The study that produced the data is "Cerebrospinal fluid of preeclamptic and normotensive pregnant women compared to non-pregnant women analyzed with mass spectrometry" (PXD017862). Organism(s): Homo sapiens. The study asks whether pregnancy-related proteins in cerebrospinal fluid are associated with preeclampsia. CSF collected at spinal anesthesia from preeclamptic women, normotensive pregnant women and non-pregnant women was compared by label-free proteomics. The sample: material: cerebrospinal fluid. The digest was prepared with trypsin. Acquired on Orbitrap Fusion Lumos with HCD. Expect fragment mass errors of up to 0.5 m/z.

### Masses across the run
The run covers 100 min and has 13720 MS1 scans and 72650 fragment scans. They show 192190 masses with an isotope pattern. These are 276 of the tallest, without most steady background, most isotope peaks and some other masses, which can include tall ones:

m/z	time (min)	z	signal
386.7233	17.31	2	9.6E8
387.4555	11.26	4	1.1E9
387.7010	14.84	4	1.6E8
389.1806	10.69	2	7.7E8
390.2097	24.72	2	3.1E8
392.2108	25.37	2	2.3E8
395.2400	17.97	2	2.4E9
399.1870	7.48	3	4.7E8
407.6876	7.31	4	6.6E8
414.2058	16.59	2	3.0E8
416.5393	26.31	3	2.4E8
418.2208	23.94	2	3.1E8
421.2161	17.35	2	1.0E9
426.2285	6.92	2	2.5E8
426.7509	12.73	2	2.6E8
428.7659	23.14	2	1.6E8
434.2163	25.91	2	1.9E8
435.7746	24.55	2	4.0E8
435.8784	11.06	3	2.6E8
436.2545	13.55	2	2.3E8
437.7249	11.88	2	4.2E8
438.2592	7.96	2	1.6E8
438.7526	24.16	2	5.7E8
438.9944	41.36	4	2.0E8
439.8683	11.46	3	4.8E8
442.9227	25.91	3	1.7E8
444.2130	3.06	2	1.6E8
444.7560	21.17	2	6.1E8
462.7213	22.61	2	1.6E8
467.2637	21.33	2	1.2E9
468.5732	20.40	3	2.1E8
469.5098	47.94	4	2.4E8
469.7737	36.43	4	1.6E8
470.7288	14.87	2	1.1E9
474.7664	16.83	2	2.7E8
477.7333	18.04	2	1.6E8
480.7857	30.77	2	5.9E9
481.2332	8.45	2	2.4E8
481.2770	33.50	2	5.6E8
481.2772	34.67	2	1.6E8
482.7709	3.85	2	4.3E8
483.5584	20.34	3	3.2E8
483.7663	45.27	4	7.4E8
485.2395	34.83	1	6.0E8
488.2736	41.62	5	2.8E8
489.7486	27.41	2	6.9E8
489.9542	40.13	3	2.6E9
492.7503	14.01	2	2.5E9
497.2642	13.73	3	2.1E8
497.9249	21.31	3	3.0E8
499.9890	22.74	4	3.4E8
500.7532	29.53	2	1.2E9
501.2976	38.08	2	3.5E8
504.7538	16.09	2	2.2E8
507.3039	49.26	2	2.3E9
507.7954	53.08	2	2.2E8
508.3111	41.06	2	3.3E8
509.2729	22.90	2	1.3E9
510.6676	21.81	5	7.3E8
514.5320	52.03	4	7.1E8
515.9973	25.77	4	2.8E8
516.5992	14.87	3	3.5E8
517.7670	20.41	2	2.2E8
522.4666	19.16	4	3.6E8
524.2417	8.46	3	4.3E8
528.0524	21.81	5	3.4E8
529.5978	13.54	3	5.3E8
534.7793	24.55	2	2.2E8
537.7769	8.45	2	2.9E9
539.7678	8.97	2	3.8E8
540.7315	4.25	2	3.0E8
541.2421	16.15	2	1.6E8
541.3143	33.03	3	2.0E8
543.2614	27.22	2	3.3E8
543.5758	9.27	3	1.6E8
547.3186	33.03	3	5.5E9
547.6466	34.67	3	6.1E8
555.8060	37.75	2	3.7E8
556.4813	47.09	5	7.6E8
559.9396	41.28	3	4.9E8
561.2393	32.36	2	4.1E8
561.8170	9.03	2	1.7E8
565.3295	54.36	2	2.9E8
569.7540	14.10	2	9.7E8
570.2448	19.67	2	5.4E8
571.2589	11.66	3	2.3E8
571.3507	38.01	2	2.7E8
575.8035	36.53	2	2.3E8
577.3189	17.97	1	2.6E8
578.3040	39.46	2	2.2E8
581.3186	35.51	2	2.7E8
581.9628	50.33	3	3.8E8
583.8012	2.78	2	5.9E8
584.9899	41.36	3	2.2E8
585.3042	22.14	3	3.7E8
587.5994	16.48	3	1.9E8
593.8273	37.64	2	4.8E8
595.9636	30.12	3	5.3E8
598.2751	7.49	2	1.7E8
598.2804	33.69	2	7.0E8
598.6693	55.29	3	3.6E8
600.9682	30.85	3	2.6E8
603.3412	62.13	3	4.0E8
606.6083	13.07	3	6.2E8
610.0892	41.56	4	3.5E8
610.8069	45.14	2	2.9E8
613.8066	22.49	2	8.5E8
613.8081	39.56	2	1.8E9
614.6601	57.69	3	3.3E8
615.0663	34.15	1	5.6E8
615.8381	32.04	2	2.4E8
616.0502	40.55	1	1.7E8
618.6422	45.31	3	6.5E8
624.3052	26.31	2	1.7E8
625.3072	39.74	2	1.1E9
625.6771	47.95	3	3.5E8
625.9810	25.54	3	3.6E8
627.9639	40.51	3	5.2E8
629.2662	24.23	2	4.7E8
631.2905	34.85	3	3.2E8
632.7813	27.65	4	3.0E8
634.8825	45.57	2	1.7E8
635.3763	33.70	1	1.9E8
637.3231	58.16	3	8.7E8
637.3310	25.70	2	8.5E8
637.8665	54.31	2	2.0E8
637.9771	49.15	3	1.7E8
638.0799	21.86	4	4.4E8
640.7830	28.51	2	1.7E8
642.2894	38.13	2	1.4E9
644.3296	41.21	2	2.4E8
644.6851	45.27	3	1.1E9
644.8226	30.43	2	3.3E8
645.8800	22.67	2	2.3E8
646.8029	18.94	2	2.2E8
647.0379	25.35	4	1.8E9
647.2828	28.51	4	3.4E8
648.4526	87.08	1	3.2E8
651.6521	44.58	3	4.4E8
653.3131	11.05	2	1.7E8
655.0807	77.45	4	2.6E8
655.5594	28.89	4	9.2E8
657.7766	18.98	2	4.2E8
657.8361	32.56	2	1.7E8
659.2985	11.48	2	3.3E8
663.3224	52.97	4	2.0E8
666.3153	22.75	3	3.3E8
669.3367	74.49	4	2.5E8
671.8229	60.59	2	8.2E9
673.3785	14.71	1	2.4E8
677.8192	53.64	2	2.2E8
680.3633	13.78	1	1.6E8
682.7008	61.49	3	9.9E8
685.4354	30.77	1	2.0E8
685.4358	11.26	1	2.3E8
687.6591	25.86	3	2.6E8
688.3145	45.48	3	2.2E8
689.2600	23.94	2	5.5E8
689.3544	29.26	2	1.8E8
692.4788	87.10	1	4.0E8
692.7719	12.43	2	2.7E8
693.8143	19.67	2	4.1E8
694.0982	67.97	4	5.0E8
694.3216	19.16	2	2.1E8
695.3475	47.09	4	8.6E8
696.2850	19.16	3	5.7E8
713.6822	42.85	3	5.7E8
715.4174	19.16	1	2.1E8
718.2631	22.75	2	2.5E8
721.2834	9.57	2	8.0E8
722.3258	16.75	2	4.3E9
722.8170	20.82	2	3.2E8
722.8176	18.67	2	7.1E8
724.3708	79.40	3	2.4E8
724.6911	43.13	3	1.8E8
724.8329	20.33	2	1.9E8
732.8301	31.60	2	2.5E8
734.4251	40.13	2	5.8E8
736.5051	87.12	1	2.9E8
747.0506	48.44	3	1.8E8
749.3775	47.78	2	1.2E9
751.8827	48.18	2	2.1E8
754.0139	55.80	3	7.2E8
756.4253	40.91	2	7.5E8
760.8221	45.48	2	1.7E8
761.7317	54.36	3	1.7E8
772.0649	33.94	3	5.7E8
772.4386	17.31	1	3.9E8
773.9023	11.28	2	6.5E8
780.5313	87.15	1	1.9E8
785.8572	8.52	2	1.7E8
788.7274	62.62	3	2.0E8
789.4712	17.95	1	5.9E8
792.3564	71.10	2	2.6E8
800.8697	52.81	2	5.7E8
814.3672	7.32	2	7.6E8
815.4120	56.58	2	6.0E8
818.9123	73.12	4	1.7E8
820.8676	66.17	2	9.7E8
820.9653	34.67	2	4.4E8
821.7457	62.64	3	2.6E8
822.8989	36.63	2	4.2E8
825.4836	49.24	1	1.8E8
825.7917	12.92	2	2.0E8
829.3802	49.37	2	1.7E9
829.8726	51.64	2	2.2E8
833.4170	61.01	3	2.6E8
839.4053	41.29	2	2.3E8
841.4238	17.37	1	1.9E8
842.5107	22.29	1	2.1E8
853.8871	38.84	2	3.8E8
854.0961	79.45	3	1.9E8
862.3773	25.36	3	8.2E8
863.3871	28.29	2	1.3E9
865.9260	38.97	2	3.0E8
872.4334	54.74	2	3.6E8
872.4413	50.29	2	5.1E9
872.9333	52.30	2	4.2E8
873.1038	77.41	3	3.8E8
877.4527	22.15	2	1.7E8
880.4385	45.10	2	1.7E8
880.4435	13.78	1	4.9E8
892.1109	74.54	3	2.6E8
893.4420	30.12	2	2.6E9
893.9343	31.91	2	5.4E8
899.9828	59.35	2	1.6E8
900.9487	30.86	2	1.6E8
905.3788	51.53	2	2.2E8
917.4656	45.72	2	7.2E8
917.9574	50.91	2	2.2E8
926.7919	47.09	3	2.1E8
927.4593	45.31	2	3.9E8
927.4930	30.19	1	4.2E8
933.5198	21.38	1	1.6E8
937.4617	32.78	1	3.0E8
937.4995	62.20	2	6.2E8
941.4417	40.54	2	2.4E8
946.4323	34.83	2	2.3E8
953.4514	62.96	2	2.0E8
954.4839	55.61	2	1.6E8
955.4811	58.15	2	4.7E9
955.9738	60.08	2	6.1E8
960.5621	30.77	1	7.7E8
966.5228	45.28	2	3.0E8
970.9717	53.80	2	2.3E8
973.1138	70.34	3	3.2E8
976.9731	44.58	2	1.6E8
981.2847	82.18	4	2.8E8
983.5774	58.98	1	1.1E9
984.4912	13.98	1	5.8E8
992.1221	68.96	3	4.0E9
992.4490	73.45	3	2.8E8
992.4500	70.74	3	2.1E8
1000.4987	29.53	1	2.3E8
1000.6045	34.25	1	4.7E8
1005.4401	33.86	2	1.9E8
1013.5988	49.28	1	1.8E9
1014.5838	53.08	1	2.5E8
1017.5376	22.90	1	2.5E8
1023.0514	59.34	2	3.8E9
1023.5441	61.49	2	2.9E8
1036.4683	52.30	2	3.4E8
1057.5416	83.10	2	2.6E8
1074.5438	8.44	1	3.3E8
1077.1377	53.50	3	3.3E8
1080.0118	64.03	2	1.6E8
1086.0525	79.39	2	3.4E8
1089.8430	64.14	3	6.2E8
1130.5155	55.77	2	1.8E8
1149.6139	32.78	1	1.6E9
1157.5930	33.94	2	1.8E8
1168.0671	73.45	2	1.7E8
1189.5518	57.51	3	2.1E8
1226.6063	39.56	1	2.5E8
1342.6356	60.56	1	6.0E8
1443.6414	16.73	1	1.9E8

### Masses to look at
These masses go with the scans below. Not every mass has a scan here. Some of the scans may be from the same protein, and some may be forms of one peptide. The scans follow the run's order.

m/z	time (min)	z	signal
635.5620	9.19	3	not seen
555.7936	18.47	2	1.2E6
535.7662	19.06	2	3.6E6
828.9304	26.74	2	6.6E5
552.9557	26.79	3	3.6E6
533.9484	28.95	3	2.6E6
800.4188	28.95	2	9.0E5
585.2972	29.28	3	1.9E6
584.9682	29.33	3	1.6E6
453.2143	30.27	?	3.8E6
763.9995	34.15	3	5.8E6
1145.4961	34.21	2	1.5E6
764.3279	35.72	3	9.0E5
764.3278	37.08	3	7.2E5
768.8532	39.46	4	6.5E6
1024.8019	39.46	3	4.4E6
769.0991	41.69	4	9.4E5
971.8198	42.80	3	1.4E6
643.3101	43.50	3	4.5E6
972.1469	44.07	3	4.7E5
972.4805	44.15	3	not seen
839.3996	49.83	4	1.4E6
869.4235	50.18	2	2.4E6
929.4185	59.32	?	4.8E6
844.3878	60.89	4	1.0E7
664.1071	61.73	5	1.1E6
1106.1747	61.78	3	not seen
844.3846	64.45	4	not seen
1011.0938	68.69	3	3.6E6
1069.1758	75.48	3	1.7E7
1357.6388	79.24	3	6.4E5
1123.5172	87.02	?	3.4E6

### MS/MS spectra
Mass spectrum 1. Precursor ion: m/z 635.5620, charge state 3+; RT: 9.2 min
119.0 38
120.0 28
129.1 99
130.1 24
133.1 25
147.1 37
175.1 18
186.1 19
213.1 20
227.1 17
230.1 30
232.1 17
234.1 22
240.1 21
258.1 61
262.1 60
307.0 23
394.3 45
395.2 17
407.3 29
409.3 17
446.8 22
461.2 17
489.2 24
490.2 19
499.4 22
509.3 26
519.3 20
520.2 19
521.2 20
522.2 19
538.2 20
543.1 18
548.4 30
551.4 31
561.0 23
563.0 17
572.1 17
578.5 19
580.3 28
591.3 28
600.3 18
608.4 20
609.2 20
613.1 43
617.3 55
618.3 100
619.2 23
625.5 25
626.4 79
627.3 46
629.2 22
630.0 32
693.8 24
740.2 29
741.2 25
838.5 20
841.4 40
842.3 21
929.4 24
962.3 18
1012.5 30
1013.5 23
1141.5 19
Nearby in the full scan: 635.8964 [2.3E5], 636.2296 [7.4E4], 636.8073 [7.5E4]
Candidate: TC(cam)PC(cam)PSGGSC(cam)TC(cam)ADSC(cam)K [0.99]
Fragment ions: 129.1 (y1-18), 147.1 (y1), 234.1 (a2), 262.1 (b2), 394.3 (y3), 409.3 (b8^2), 509.3 (y4), 519.3 (b4), 580.3 (y5), 693.8 (y13^2), 740.2 (y6), 841.4 (y7), 842.3 (y7 iso1)

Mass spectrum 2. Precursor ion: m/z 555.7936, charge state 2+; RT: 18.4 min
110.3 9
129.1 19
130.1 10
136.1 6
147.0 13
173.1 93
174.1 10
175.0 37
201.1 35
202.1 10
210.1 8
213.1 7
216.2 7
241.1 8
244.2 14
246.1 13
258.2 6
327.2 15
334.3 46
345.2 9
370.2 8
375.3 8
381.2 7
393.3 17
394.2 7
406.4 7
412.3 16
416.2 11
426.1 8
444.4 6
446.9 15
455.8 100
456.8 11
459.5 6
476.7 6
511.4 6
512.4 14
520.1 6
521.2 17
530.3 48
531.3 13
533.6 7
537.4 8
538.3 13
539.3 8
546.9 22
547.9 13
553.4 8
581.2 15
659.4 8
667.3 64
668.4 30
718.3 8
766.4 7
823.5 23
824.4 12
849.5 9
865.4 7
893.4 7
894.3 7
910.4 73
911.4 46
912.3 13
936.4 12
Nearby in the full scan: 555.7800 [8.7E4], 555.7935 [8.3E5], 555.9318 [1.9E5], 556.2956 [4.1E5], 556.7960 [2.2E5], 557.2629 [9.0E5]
Candidate: EASHRNQLR [0.95]
Fragment ions: 173.1 (a2), 175.0 (y1), 201.1 (b2), 213.1 (b4^2), 412.3 (y6^2 or b7^2), 416.2 (y3), 446.9 (y7-18^2), 455.8 (y7^2), 530.3 (y4), 531.3 (y4 iso1), 546.9 (precursor-18^2), 581.2 (b5), 823.5 (y6), 824.4 (y6 iso1), 893.4 (y7-17), 910.4 (y7), 911.4 (y7 iso1), 936.4 (b8)

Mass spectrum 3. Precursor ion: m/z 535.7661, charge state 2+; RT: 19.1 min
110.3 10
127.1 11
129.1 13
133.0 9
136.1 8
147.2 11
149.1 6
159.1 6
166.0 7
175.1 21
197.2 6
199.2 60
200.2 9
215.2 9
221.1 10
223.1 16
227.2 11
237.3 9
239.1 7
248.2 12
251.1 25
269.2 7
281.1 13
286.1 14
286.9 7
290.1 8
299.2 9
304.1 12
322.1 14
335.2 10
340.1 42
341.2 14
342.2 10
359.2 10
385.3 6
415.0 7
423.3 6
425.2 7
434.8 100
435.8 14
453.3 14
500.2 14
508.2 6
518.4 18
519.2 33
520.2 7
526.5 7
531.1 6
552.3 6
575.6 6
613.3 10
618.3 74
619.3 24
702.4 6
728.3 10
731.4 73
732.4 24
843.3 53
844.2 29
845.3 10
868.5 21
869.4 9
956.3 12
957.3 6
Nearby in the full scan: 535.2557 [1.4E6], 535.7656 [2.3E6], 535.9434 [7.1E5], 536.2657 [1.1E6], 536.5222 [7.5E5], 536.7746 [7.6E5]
Candidate: AMHLVC(cam)PSR [0.99]
Fragment ions: 175.1 (y1 or a2), 227.2 (b4^2), 322.1 (b3-18), 340.1 (b3), 359.2 (y3), 425.2 (a4), 434.8 (y7^2), 453.3 (b4), 500.2 (y8^2), 519.2 (y4), 520.2 (y4 iso1), 552.3 (b5), 618.3 (y5), 619.3 (y5 iso1), 731.4 (y6), 732.4 (y6 iso1), 868.5 (y7), 869.4 (y7 iso1)

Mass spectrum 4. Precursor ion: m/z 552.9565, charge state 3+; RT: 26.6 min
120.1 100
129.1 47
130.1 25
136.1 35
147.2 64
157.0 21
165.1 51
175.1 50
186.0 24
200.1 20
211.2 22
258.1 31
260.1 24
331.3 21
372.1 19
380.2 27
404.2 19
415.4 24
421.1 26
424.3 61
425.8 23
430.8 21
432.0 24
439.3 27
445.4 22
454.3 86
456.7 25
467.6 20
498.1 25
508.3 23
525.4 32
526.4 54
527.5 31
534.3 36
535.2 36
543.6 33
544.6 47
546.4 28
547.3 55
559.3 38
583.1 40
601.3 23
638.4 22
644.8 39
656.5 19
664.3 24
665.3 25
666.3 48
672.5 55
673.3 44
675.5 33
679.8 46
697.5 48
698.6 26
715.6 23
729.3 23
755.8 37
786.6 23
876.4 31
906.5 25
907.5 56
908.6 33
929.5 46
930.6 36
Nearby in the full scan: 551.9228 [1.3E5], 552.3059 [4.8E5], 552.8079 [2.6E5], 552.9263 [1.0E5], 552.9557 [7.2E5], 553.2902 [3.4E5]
Candidate: FC(cam)GQLGSPLGNPPGKK [0.90]
Fragment ions: 120.1 (imm(F)), 129.1 (y1-18), 147.2 (y1), 415.4 (b8-18^2), 424.3 (b8^2), 454.3 (y9^2), 498.1 (y10^2), 526.4 (y5), 547.3 (precursor-18^3), 583.1 (y12^2), 675.5 (y14^2), 697.5 (y7), 698.6 (y7 iso1), 755.8 (y15^2 or b15^2), 907.5 (y9), 908.6 (y9 iso1)

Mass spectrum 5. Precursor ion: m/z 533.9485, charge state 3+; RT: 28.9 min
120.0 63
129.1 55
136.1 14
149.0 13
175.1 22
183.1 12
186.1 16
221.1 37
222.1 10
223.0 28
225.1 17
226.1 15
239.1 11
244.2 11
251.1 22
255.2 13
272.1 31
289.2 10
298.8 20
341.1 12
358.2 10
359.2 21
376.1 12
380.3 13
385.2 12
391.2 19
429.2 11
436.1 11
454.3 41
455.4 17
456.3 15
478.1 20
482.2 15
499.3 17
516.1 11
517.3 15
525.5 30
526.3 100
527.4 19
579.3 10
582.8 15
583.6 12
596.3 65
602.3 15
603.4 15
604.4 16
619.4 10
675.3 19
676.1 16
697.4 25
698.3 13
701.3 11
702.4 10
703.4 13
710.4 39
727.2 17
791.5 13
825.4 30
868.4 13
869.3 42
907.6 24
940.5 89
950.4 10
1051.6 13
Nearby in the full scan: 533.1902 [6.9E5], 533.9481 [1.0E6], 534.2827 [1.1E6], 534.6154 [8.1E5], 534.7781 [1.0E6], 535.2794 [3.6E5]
Against scan 4, the neutral mass is about 57.02 Da lighter. Recurring here: scan 4's y5, y7, y9, y9^2 and y12^2.
Candidate: FCGQLGSPLGNPPGKK [0.99]
Fragment ions: 120.0 (imm(F)), 129.1 (y1-18), 223.0 (a2), 251.1 (b2), 429.2 (y4), 436.1 (b4), 454.3 (y9^2), 526.3 (y5), 527.4 (y5 iso1), 582.8 (y12^2), 675.3 (b7-18 or y14^2), 697.4 (y7), 698.3 (y7 iso1), 907.6 (y9), 1051.6 (y11)

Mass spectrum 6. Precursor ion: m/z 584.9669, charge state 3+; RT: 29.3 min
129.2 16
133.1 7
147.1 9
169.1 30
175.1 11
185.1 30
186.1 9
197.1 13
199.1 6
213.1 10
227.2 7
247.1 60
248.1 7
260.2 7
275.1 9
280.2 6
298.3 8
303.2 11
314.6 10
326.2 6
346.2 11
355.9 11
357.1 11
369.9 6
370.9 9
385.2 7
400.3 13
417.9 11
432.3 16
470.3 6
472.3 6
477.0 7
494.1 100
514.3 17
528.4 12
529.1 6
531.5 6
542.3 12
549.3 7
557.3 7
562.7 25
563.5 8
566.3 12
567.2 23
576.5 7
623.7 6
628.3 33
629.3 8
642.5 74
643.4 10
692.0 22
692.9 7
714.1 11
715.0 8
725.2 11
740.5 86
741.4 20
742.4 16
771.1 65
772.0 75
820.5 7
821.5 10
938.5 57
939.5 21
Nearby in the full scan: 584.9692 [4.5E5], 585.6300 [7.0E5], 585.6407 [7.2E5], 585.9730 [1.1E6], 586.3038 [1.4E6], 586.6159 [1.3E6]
Candidate: C(cam)LPVC(cam)GKPVNPVEQR [0.99]
Fragment ions: 133.1 (a1), 175.1 (y1), 303.2 (y2), 432.3 (y3), 470.3 (b4), 494.1 (y13^3), 514.3 (y4-17), 562.7 (y10^2), 628.3 (y5), 629.3 (y5 iso1), 642.5 (y11^2), 692.0 (y12^2), 740.5 (y13^2), 742.4 (y6), 938.5 (y8), 939.5 (y8 iso1)

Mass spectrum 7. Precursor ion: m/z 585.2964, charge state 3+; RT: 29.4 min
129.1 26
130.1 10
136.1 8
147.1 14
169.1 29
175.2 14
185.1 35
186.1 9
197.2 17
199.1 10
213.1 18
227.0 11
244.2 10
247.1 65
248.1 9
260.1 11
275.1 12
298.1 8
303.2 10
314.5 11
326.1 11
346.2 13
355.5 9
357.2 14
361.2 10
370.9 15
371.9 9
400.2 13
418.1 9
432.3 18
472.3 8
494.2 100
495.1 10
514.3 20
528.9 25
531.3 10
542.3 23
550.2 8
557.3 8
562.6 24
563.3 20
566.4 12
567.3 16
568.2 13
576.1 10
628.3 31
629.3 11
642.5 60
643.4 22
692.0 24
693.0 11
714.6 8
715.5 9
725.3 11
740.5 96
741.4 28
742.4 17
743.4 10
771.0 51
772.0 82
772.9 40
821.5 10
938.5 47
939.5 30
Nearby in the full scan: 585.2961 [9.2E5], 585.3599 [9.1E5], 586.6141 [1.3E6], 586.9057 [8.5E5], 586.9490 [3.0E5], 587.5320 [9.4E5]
Candidate: C(cam)LPVC(cam)GKPVNPVEQR picked at isotope +1 [0.25] / C(cam)LPVC(cam)GKPVN(deam)PVEQR [0.20]
Either deamidation, or the instrument picked a heavier isotope.
Fragment ions (top candidate): 175.2 (y1), 303.2 (y2), 432.3 (y3), 494.2 (y13^3), 531.3 (y4), 562.6 (y10^2), 563.3 (b10^2), 628.3 (y5), 629.3 (y5 iso1), 642.5 (y11^2), 692.0 (y12^2), 740.5 (y13^2), 938.5 (y8), 939.5 (y8 iso1)

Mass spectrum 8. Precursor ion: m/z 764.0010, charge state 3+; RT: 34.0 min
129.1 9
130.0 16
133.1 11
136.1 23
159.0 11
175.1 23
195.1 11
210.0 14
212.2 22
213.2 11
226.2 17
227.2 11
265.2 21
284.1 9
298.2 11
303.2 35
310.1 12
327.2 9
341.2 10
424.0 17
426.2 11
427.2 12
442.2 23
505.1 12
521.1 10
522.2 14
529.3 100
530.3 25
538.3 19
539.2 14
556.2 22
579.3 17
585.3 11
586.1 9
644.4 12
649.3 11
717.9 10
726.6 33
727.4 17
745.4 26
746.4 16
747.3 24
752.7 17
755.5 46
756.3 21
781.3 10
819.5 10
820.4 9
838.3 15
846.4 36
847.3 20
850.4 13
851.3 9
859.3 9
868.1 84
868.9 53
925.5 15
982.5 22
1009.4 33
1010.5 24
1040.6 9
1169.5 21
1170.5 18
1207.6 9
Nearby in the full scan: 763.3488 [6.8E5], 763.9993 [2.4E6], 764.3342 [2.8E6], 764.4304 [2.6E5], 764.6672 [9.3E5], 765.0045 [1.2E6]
Candidate: NPDNDPQGPWC(cam)YTTDPEKR [0.99]
Fragment ions: 136.1 (imm(Y)), 159.0 (imm(W)), 175.1 (y1), 265.2 (y4^2), 303.2 (y2), 327.2 (b3), 529.3 (y4), 530.3 (y4 iso1), 538.3 (b5-18), 556.2 (b5), 585.3 (y9^2), 644.4 (y5), 745.4 (y6), 746.4 (y6 iso1), 755.5 (y12^2), 781.3 (b7), 819.5 (y13^2), 838.3 (b8), 846.4 (y7), 847.3 (y7 iso1), 868.1 (y14^2), 925.5 (y15^2), 982.5 (y16^2), 1009.4 (y8), 1010.5 (y8 iso1), 1169.5 (y9), 1170.5 (y9 iso1)

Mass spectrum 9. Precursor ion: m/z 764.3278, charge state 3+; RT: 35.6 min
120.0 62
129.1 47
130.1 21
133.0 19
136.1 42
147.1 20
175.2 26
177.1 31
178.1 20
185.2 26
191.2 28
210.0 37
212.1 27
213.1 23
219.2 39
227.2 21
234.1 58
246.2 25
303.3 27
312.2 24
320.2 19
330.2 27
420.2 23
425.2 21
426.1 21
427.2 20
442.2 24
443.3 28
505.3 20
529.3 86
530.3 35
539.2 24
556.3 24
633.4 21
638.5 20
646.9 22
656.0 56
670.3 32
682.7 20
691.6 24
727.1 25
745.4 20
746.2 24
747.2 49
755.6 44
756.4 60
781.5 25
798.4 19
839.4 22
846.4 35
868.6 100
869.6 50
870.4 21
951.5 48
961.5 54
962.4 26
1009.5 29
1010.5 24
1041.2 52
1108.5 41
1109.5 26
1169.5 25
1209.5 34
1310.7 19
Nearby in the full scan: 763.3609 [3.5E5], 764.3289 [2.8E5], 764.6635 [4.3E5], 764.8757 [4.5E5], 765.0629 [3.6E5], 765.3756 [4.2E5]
Relative to scan 8, the neutral mass is about 0.98 Da heavier. Recurring here: that scan's y1, y2, y4, y6, y7, y8, y9 and y12^2.
Candidate: NPDNDPQ(deam)GPWC(cam)YTTDPEKR [0.65] / NPDN(deam)DPQGPWC(cam)YTTDPEKR [0.20] / N(deam)PDNDPQGPWC(cam)YTTDPEKR [0.10]
Positional isomers that this scan does not fully resolve.
Fragment ions (top candidate): 136.1 (imm(Y)), 175.2 (y1), 212.1 (b2), 303.3 (y2), 505.3 (y8^2), 529.3 (y4), 530.3 (y4 iso1), 539.2 (b5-17), 556.3 (b5), 656.0 (y16^3), 727.1 (y11^2), 745.4 (y6), 755.6 (y12^2), 839.4 (b8), 846.4 (y7), 868.6 (y14^2), 1009.5 (y8), 1169.5 (y9)

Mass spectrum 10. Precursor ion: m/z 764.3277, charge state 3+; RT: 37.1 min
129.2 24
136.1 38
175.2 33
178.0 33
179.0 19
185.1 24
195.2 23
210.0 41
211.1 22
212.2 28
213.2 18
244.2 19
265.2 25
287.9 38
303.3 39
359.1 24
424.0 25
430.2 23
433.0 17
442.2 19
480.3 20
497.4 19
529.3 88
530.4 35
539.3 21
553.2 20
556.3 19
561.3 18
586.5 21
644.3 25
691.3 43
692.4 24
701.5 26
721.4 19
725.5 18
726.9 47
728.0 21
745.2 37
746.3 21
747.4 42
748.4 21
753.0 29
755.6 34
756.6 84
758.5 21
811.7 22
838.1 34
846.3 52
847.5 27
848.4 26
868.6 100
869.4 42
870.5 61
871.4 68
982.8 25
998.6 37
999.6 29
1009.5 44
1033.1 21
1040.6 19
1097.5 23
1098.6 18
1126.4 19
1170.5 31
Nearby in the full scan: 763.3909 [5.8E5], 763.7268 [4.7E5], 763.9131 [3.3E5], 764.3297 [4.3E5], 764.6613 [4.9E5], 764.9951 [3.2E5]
Relative to scan 8, the neutral mass is about 0.98 Da heavier. Recurring here: that scan's y2, y4, y4^2, y5, y6, y7, y8 and y12^2.
Candidate: NPDNDPQ(deam)GPWC(cam)YTTDPEKR [0.80] / NPDN(deam)DPQGPWC(cam)YTTDPEKR [0.10]
Positional isomers that this scan does not fully resolve.
Fragment ions (top candidate): 136.1 (imm(Y)), 175.2 (y1), 212.2 (b2), 265.2 (y4^2), 303.3 (y2), 529.3 (y4), 530.4 (y4 iso1), 539.3 (b5-17), 556.3 (b5), 644.3 (y5), 726.9 (y11^2), 745.2 (y6), 746.3 (y6 iso1), 755.6 (y12^2), 758.5 (precursor-18^3), 846.3 (y7), 847.5 (y7 iso1), 868.6 (y14^2), 1009.5 (y8), 1040.6 (y17^2)

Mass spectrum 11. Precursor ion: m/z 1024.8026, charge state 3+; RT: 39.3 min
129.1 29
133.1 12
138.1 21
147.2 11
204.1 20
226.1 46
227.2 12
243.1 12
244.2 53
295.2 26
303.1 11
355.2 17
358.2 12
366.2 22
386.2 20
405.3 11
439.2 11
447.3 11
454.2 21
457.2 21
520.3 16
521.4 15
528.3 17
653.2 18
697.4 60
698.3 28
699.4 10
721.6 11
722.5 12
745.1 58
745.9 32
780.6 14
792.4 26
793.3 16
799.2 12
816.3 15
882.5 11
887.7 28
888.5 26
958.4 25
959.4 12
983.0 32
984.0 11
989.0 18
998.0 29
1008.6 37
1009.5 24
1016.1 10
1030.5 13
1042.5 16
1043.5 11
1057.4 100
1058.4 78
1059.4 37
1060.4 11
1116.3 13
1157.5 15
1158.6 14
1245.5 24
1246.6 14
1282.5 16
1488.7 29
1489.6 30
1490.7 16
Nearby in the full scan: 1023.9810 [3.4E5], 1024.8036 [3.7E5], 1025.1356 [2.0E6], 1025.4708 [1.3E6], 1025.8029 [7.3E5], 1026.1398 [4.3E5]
Candidate: KLYDYC(cam)DVPQC(cam)AAPSFDC(cam)GKPQVEPK [0.99]
Fragment ions: 129.1 (y1-18), 147.2 (y1), 226.1 (y2-18), 244.2 (y2), 355.2 (y3-18), 405.3 (b3), 454.2 (y4-18), 520.3 (b4), 697.4 (y6), 698.3 (y6 iso1), 745.1 (y13^2), 780.6 (y14^2), 816.3 (y15^2), 882.5 (y8), 958.4 (b7 or b16^2), 1008.6 (y18^2), 1016.1 (b17^2), 1042.5 (y9), 1043.5 (y9 iso1), 1057.4 (b8), 1058.4 (b8 iso1), 1157.5 (y10), 1282.5 (b10), 1488.7 (y13), 1489.6 (y13 iso1)

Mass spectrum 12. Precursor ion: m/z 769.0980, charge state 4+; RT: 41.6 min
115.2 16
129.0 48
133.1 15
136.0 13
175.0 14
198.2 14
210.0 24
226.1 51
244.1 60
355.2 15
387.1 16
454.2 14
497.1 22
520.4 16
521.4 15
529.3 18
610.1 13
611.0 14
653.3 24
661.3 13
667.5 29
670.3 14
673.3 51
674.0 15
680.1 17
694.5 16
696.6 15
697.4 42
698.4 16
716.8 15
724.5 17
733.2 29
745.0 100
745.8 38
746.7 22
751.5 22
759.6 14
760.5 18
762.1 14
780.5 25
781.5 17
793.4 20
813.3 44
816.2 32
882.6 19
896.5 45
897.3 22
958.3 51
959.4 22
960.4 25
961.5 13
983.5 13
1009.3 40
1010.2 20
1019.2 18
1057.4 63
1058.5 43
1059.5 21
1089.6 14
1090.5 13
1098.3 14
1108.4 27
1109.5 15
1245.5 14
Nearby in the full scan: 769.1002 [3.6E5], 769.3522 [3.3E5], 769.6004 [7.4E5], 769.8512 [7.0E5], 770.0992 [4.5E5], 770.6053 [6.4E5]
Candidate: KLYDYC(cam)DVPQ(deam)C(cam)AAPSFDC(cam)GKPQVEPK [0.40] / KLYDYC(cam)DVPQC(cam)AAPSFDC(cam)GKPQ(deam)VEPK [0.10]
Positional isomers that this scan does not fully resolve.
Fragment ions (top candidate): 129.0 (y1-18), 136.0 (imm(Y)), 226.1 (y2-18), 244.1 (y2), 355.2 (y3-18), 454.2 (y4-18), 497.1 (y13^3), 520.4 (b4), 529.3 (b8^2), 673.3 (y18^3), 697.4 (y6), 698.4 (y6 iso1), 745.0 (y13^2), 780.5 (y14^2), 793.4 (b13^2 or b20^3), 816.2 (y15^2), 882.6 (y8), 958.3 (b7), 959.4 (b7 iso1), 960.4 (y17^2), 1009.3 (y18^2), 1057.4 (b8)

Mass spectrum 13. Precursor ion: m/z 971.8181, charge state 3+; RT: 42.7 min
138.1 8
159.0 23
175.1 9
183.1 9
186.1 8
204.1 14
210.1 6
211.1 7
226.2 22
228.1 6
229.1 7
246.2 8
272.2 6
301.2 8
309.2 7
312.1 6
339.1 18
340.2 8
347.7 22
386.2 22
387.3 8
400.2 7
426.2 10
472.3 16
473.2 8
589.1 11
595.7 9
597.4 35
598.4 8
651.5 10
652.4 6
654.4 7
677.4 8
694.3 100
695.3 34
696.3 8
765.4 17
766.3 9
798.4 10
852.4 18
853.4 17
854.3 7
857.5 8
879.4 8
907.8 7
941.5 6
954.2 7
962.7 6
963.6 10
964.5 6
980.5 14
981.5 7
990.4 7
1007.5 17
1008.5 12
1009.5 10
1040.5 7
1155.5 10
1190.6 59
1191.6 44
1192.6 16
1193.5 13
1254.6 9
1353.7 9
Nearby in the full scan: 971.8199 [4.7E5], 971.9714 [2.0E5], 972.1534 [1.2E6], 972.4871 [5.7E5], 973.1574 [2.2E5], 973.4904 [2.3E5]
Candidate: ANGNPKPTVQWMVNGEPLQSAPPNPNR [0.99]
Fragment ions: 159.0 (imm(W)), 175.1 (y1), 186.1 (b2), 272.2 (y2-17), 339.1 (b4-18), 347.7 (y6^2), 386.2 (y3), 387.3 (y3 iso1), 426.2 (a5), 595.7 (y11^2), 597.4 (y5 or b11^2), 677.4 (y6-17), 694.3 (y6), 695.3 (y6 iso1), 765.4 (y7), 766.3 (y7 iso1), 852.4 (y8), 879.4 (b9), 954.2 (y17^2), 980.5 (y9), 981.5 (y9 iso1), 990.4 (b10-17), 1007.5 (b10), 1008.5 (b10 iso1), 1190.6 (y11), 1191.6 (y11 iso1)

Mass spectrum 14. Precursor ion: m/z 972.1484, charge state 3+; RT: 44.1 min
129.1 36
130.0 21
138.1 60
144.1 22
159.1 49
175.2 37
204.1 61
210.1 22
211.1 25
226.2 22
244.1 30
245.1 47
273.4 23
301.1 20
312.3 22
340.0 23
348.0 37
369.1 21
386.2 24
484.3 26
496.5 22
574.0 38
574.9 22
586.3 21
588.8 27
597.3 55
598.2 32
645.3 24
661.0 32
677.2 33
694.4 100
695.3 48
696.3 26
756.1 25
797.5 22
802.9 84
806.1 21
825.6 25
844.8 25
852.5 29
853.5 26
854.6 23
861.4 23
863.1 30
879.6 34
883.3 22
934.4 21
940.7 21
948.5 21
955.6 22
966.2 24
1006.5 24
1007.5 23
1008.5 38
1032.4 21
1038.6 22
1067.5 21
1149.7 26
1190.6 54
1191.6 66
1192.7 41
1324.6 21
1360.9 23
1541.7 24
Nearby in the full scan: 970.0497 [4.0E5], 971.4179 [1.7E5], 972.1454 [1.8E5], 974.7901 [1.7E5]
Candidate: AN(deam)GNPKPTVQWMVNGEPLQSAPPNPNR [0.35] / ANGNPKPTVQWMVN(deam)GEPLQSAPPNPNR [0.25] / ANGNPKPTVQWMVNGEPLQ(deam)SAPPNPNR [0.10] / ANGNPKPTVQWMVNGEPLQSAPPN(deam)PNR [0.05]
Positional isomers that this scan does not fully resolve.
Fragment ions (top candidate): 159.1 (imm(W)), 175.2 (y1), 226.2 (b3-18), 244.1 (b3), 340.0 (b4-18), 348.0 (y6^2), 369.1 (y3-17), 386.2 (y3), 597.3 (y5), 694.4 (y6), 695.3 (y6 iso1), 852.5 (y8), 861.4 (y16^2), 863.1 (b16^2), 948.5 (y26^3), 966.2 (precursor-18^3), 1008.5 (b10), 1032.4 (b19^2), 1067.5 (y19^2), 1190.6 (y11)

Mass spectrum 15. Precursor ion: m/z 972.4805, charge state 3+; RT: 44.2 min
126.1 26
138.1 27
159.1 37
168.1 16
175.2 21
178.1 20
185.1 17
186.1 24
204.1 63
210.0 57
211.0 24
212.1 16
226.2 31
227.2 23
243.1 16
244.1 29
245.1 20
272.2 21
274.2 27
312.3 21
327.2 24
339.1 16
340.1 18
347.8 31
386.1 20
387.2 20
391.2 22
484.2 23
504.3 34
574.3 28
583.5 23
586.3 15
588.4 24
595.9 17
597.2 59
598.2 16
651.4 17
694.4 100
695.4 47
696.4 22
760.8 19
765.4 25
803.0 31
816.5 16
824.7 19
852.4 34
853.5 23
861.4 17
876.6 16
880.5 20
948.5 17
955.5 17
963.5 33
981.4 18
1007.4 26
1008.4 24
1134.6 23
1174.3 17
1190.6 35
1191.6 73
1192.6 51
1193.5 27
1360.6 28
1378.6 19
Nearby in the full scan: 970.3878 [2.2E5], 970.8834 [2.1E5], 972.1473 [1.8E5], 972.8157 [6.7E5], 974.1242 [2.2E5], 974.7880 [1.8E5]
Candidate: ANGNPKPTVQWMVN(deam)GEPLQSAPPNPNR picked at isotope +1 [0.65] / ANGNPKPTVQWMVNGEPLQ(deam)SAPPNPNR picked at isotope +1 [0.15]
Fragment ions (top candidate): 159.1 (imm(W)), 168.1 (b2-18), 175.2 (y1), 186.1 (b2), 243.1 (b3), 340.1 (b7^2 or b4-17), 347.8 (y6^2), 386.1 (y3), 391.2 (b8^2), 504.3 (b10^2), 595.9 (y11^2), 597.2 (y5), 598.2 (y5 iso1), 694.4 (y6), 695.4 (y6 iso1), 760.8 (b14-18^2), 765.4 (y7), 852.4 (y8), 853.5 (y8 iso1), 861.4 (y16^2 or b9-18), 948.5 (y26^3), 1007.4 (b10), 1190.6 (y11)

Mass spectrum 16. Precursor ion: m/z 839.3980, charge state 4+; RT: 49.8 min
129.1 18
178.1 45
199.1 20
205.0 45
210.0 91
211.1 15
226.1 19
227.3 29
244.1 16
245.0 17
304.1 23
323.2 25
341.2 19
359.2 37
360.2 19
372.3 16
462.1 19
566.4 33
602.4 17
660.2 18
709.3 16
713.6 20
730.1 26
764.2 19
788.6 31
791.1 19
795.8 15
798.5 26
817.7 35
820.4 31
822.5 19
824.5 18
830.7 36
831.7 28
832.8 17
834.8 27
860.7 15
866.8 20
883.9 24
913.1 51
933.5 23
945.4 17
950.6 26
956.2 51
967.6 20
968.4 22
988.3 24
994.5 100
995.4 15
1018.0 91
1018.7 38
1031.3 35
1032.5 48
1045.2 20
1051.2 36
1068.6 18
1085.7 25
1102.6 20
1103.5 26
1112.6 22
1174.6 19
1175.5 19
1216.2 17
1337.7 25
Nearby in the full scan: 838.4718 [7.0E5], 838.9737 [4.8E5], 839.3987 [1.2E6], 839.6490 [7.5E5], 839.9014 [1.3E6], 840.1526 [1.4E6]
Candidate: no confident match

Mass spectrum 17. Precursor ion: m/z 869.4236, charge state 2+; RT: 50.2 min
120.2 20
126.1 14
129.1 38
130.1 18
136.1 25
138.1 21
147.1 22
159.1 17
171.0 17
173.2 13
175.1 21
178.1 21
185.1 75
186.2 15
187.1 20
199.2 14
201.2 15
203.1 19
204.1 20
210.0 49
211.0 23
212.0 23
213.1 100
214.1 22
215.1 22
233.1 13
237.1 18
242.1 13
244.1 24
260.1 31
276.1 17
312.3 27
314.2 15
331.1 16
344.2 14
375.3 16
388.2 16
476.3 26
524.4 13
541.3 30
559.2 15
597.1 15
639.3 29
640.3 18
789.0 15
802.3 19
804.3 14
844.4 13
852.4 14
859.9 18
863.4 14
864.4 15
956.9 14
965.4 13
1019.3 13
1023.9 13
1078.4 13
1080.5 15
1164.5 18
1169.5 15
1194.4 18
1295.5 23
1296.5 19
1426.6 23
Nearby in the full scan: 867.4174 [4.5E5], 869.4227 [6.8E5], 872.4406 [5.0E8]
Candidate: VLVMTNDYYYTDIK [0.99]
Fragment ions: 129.1 (y1-18), 136.1 (imm(Y)), 147.1 (y1), 185.1 (a2), 213.1 (b2), 242.1 (y2-18), 260.1 (y2), 312.3 (b3), 375.3 (y3), 476.3 (y4), 639.3 (y5), 802.3 (y6), 965.4 (y7), 1080.5 (y8), 1194.4 (y9), 1295.5 (y10), 1296.5 (y10 iso1), 1426.6 (y11)

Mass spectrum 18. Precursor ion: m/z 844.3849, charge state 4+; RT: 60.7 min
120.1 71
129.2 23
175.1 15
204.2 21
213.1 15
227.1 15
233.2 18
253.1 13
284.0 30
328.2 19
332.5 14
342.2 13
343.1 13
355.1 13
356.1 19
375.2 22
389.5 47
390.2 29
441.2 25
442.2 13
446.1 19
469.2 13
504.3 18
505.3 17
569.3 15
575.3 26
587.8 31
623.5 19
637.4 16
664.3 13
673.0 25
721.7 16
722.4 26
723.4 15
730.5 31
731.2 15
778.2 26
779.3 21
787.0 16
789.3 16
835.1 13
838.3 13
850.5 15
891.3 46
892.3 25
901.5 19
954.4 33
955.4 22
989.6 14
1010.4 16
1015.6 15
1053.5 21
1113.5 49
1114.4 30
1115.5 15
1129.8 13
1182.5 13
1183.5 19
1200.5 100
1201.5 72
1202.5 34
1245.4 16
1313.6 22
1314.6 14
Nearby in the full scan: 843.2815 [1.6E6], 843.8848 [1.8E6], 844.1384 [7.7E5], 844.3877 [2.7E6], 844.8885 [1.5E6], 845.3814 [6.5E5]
Candidate: DHNC(cam)HNLPEGVADLTQIDVNVQDHFWDGK picked at isotope +1 [0.55] / DHNC(cam)HNLPEGVADLTQ(deam)IDVNVQDHFWDGK [0.20]
Fragment ions (top candidate): 120.1 (imm(F)), 204.2 (y2), 253.1 (b2), 332.5 (b5^2), 389.5 (b6^2), 446.1 (b7^2), 587.8 (b10^2), 623.5 (y10^2), 637.4 (b11^2), 664.3 (b5), 673.0 (b12^2 or y11^2), 730.5 (b13^2 or y12^2), 778.2 (b6), 787.0 (b14^2 or y13^2), 789.3 (y6), 891.3 (b7), 892.3 (b7 iso1), 901.5 (y15^2 or b16^2), 1015.6 (y17^2 or b18^2), 1245.4 (y10)

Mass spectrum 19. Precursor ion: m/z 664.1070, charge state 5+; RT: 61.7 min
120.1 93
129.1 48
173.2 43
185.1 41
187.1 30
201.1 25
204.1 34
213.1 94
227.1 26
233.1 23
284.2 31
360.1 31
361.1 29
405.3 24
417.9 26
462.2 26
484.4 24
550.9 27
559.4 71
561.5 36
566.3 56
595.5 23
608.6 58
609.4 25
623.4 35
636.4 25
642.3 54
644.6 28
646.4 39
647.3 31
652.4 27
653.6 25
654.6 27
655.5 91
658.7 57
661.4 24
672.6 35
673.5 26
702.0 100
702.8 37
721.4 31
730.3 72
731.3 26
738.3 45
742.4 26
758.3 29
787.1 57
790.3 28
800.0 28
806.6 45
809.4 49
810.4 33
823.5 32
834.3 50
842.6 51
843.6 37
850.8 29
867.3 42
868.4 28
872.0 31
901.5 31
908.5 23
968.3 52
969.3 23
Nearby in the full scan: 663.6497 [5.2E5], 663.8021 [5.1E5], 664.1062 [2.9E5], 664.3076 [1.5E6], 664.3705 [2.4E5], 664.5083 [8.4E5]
Candidate: DHNCHNLPEGVADLTQIDVNVQDHFWDGK [0.99]
Fragment ions: 120.1 (imm(F)), 129.1 (y1-18), 187.1 (y2-17), 204.1 (y2), 417.9 (b7^2), 559.4 (b10^2), 644.6 (b12^2), 652.4 (y5), 702.0 (b13^2), 721.4 (b6), 758.3 (b14^2), 800.0 (b15-18^2), 834.3 (b7), 850.8 (y14^2), 901.5 (y15^2)

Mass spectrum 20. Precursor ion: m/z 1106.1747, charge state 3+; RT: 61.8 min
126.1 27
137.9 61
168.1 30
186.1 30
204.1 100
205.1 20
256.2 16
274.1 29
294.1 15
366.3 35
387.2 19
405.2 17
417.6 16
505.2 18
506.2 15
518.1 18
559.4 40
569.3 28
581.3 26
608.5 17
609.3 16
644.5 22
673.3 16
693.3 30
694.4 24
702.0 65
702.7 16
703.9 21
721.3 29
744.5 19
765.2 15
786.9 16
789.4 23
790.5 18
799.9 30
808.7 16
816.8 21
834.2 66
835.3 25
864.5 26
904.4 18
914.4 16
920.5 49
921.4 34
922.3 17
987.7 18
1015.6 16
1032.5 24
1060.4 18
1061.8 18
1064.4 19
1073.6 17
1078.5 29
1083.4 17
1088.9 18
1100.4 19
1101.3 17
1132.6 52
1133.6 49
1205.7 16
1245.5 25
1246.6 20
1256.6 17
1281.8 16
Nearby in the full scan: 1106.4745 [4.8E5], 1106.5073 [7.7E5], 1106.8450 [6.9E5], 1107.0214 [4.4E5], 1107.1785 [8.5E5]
Same neutral mass as scan 19, at another charge and at about the same time. Shared peaks include that scan's b6, b7, b7^2, b10^2, b12^2, b13^2 and y2.
Candidate: DHNCHNLPEGVADLTQIDVNVQDHFWDGK [0.99]
Fragment ions: 186.1 (y2-18), 204.1 (y2), 417.6 (b7^2), 505.2 (y4), 559.4 (b10^2), 644.5 (b12^2), 702.0 (b13^2), 721.3 (b6), 786.9 (y13^2), 789.4 (y6), 799.9 (b15-18^2), 834.2 (b7), 835.3 (b7 iso1), 904.4 (y7), 914.4 (b8-17), 920.5 (b17-18^2), 1015.6 (y17^2), 1032.5 (y8), 1060.4 (b9), 1245.5 (y10), 1246.6 (y10 iso1)

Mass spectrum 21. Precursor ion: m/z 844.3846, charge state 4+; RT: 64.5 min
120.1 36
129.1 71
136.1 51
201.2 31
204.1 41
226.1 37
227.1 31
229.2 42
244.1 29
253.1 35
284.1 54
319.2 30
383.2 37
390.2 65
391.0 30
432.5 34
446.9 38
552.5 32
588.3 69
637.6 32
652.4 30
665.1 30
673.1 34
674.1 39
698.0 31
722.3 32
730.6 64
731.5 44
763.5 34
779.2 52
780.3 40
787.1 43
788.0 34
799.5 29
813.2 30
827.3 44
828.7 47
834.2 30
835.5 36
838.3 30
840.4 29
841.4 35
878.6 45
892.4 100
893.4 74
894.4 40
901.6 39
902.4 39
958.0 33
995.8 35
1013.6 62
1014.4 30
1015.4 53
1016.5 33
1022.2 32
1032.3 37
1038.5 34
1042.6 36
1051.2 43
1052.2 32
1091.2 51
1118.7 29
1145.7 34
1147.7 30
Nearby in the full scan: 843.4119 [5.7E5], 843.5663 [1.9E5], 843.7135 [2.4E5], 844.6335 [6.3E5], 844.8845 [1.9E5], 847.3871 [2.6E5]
Compared with scan 20, this peptide measures about 58.01 Da heavier. The peaks in common include scan 20's y2 and y8. Shifted by that mass, divided by the ion's charge: scan 20's b6 to 779.2, b7 to 892.4, b7^2 to 446.9, b9 to 1118.7, b10^2 to 588.3.
Candidate: DHN(deam)C(cam)HNLPEGVADLTQIDVNVQDHFWDGK [0.65] / DHNC(cam)HN(deam)LPEGVADLTQIDVNVQDHFWDGK [0.30]
Positional isomers that this scan does not fully resolve.
Fragment ions (top candidate): 120.1 (imm(F)), 129.1 (y1-18), 204.1 (y2), 253.1 (b2), 319.2 (y3), 390.2 (b6^2), 446.9 (b7^2), 588.3 (b10^2), 652.4 (y5), 665.1 (b5), 779.2 (b6), 838.3 (b15^2), 892.4 (b7), 893.4 (b7 iso1), 901.6 (y15^2), 958.0 (y16^2), 1032.3 (y8), 1051.2 (y18^2), 1118.7 (b9)

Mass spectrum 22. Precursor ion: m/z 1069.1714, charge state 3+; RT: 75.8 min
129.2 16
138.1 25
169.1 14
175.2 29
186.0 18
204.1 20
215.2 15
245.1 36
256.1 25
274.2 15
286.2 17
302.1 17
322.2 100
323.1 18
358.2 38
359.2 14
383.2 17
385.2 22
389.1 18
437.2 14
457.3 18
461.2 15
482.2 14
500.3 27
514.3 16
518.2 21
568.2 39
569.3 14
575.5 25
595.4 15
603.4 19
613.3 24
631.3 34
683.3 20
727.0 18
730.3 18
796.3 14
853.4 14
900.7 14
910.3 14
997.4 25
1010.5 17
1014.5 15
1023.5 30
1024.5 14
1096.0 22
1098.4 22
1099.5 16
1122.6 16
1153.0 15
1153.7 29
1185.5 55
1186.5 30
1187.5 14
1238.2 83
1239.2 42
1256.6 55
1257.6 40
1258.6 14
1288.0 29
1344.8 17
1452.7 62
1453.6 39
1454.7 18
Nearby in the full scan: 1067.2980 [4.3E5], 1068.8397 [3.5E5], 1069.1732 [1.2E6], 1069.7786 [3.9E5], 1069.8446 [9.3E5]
Candidate: SSVDELVGIDYSLMKDPVASTSNLDMDFR picked at isotope +1 [0.25]
Fragment ions: 175.2 (y1), 256.1 (b3-18), 274.2 (b3), 322.2 (y2), 389.1 (b4), 437.2 (y3), 500.3 (b5-18), 518.2 (b5), 568.2 (y4), 569.3 (y4 iso1), 603.4 (a6), 613.3 (b6-18), 631.3 (b6), 683.3 (y5), 727.0 (y13^2), 730.3 (b7), 796.3 (y6), 910.3 (y7), 997.4 (y8), 1010.5 (b19^2), 1098.4 (y9), 1099.5 (y9 iso1), 1153.0 (y20^2), 1185.5 (y10), 1186.5 (y10 iso1), 1238.2 (y22^2), 1256.6 (y11), 1257.6 (y11 iso1), 1288.0 (y23^2), 1452.7 (y13), 1453.6 (y13 iso1)

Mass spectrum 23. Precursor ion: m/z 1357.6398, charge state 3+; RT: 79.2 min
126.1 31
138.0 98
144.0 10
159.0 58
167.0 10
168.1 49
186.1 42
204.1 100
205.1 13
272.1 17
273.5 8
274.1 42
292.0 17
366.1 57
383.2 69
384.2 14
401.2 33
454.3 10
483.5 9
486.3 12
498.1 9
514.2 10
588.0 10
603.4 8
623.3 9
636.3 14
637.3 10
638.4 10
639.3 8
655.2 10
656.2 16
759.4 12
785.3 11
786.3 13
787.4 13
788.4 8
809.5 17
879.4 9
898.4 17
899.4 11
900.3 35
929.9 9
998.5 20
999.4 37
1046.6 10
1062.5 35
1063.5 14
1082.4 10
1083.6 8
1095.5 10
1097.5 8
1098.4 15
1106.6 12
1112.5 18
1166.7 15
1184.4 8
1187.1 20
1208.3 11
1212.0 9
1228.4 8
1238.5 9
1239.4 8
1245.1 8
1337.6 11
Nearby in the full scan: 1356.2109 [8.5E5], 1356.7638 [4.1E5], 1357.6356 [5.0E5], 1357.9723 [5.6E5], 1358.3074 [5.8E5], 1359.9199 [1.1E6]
Candidate: LTWIPGDANNSPITDYVVQFEEDQFQPGVWHDHSK picked at isotope +1 [0.80]
Fragment ions: 159.0 (imm(W)), 186.1 (y3^2), 383.2 (b3-18), 384.2 (b3-18 iso1), 401.2 (b3), 483.5 (y8^2), 486.3 (y4), 514.2 (b4), 623.3 (y5), 809.5 (y6), 1062.5 (y9), 1063.5 (y9 iso1), 1082.4 (b10), 1238.5 (y20^2 or a12), 1337.6 (y11)

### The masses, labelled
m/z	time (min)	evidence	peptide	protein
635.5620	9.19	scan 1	TC(cam)PC(cam)PSGGSC(cam)TC(cam)ADSC(cam)K	MT3
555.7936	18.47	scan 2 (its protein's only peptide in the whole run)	EASHRNQLR	LIN37 (rests on one peptide)
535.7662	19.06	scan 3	AMHLVC(cam)PSR	B4GAT1
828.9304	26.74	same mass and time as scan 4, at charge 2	FC(cam)GQLGSPLGNPPGKK	C1R
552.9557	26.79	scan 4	FC(cam)GQLGSPLGNPPGKK	C1R
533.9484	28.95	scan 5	FCGQLGSPLGNPPGKK	C1R
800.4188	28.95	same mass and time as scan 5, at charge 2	FCGQLGSPLGNPPGKK	C1R
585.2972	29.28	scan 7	C(cam)LPVC(cam)GKPVNPVEQR picked at isotope +1 (only a guess)	C1R, if the peptide is right
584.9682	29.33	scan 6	C(cam)LPVC(cam)GKPVNPVEQR	C1R
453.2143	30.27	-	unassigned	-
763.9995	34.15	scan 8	NPDNDPQGPWC(cam)YTTDPEKR	PLG
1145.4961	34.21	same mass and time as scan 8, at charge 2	NPDNDPQGPWC(cam)YTTDPEKR	PLG
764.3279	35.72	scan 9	NPDNDPQ(deam)GPWC(cam)YTTDPEKR (site uncertain)	PLG
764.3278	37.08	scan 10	NPDNDPQ(deam)GPWC(cam)YTTDPEKR (site uncertain)	PLG
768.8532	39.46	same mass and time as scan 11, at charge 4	KLYDYC(cam)DVPQC(cam)AAPSFDC(cam)GKPQVEPK	PLG
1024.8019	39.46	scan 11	KLYDYC(cam)DVPQC(cam)AAPSFDC(cam)GKPQVEPK	PLG
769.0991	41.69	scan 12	KLYDYC(cam)DVPQ(deam)C(cam)AAPSFDC(cam)GKPQVEPK (only a guess)	PLG, if the peptide is right
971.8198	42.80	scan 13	ANGNPKPTVQWMVNGEPLQSAPPNPNR	NFASC
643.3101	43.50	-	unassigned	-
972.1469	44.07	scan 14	AN(deam)GNPKPTVQWMVNGEPLQSAPPNPNR (only a guess)	NFASC, if the peptide is right
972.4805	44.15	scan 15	ANGNPKPTVQWMVN(deam)GEPLQSAPPNPNR picked at isotope +1 (uncertain)	NFASC, if the peptide is right
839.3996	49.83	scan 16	unassigned	-
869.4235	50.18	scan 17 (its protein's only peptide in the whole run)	VLVMTNDYYYTDIK	CACNA2D3 (rests on one peptide)
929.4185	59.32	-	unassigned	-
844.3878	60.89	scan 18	DHNC(cam)HNLPEGVADLTQIDVNVQDHFWDGK picked at isotope +1 (uncertain)	SCRG1, if the peptide is right
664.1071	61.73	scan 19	DHNCHNLPEGVADLTQIDVNVQDHFWDGK	SCRG1
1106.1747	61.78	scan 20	DHNCHNLPEGVADLTQIDVNVQDHFWDGK	SCRG1
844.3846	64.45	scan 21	DHN(deam)C(cam)HNLPEGVADLTQIDVNVQDHFWDGK (site uncertain)	SCRG1
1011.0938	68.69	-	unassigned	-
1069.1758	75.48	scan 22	SSVDELVGIDYSLMKDPVASTSNLDMDFR picked at isotope +1 (only a guess)	PLTP, if the peptide is right
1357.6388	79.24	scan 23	LTWIPGDANNSPITDYVVQFEEDQFQPGVWHDHSK picked at isotope +1 (uncertain)	NFASC, if the peptide is right
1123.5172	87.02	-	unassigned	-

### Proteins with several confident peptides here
- Scans 4, 5 and 6: 2 peptides of Complement C1r subcomponent (C1R, P00736). These scans cover residues 88-103 and 447-461 of its 705 residues. Scan 7 may belong here too.
- Scans 8, 9, 10 and 11: 2 peptides of Plasminogen (PLG, P00747). These scans cover residues 154-172 and 550-575 of its 810 residues. Scan 12 may belong here too.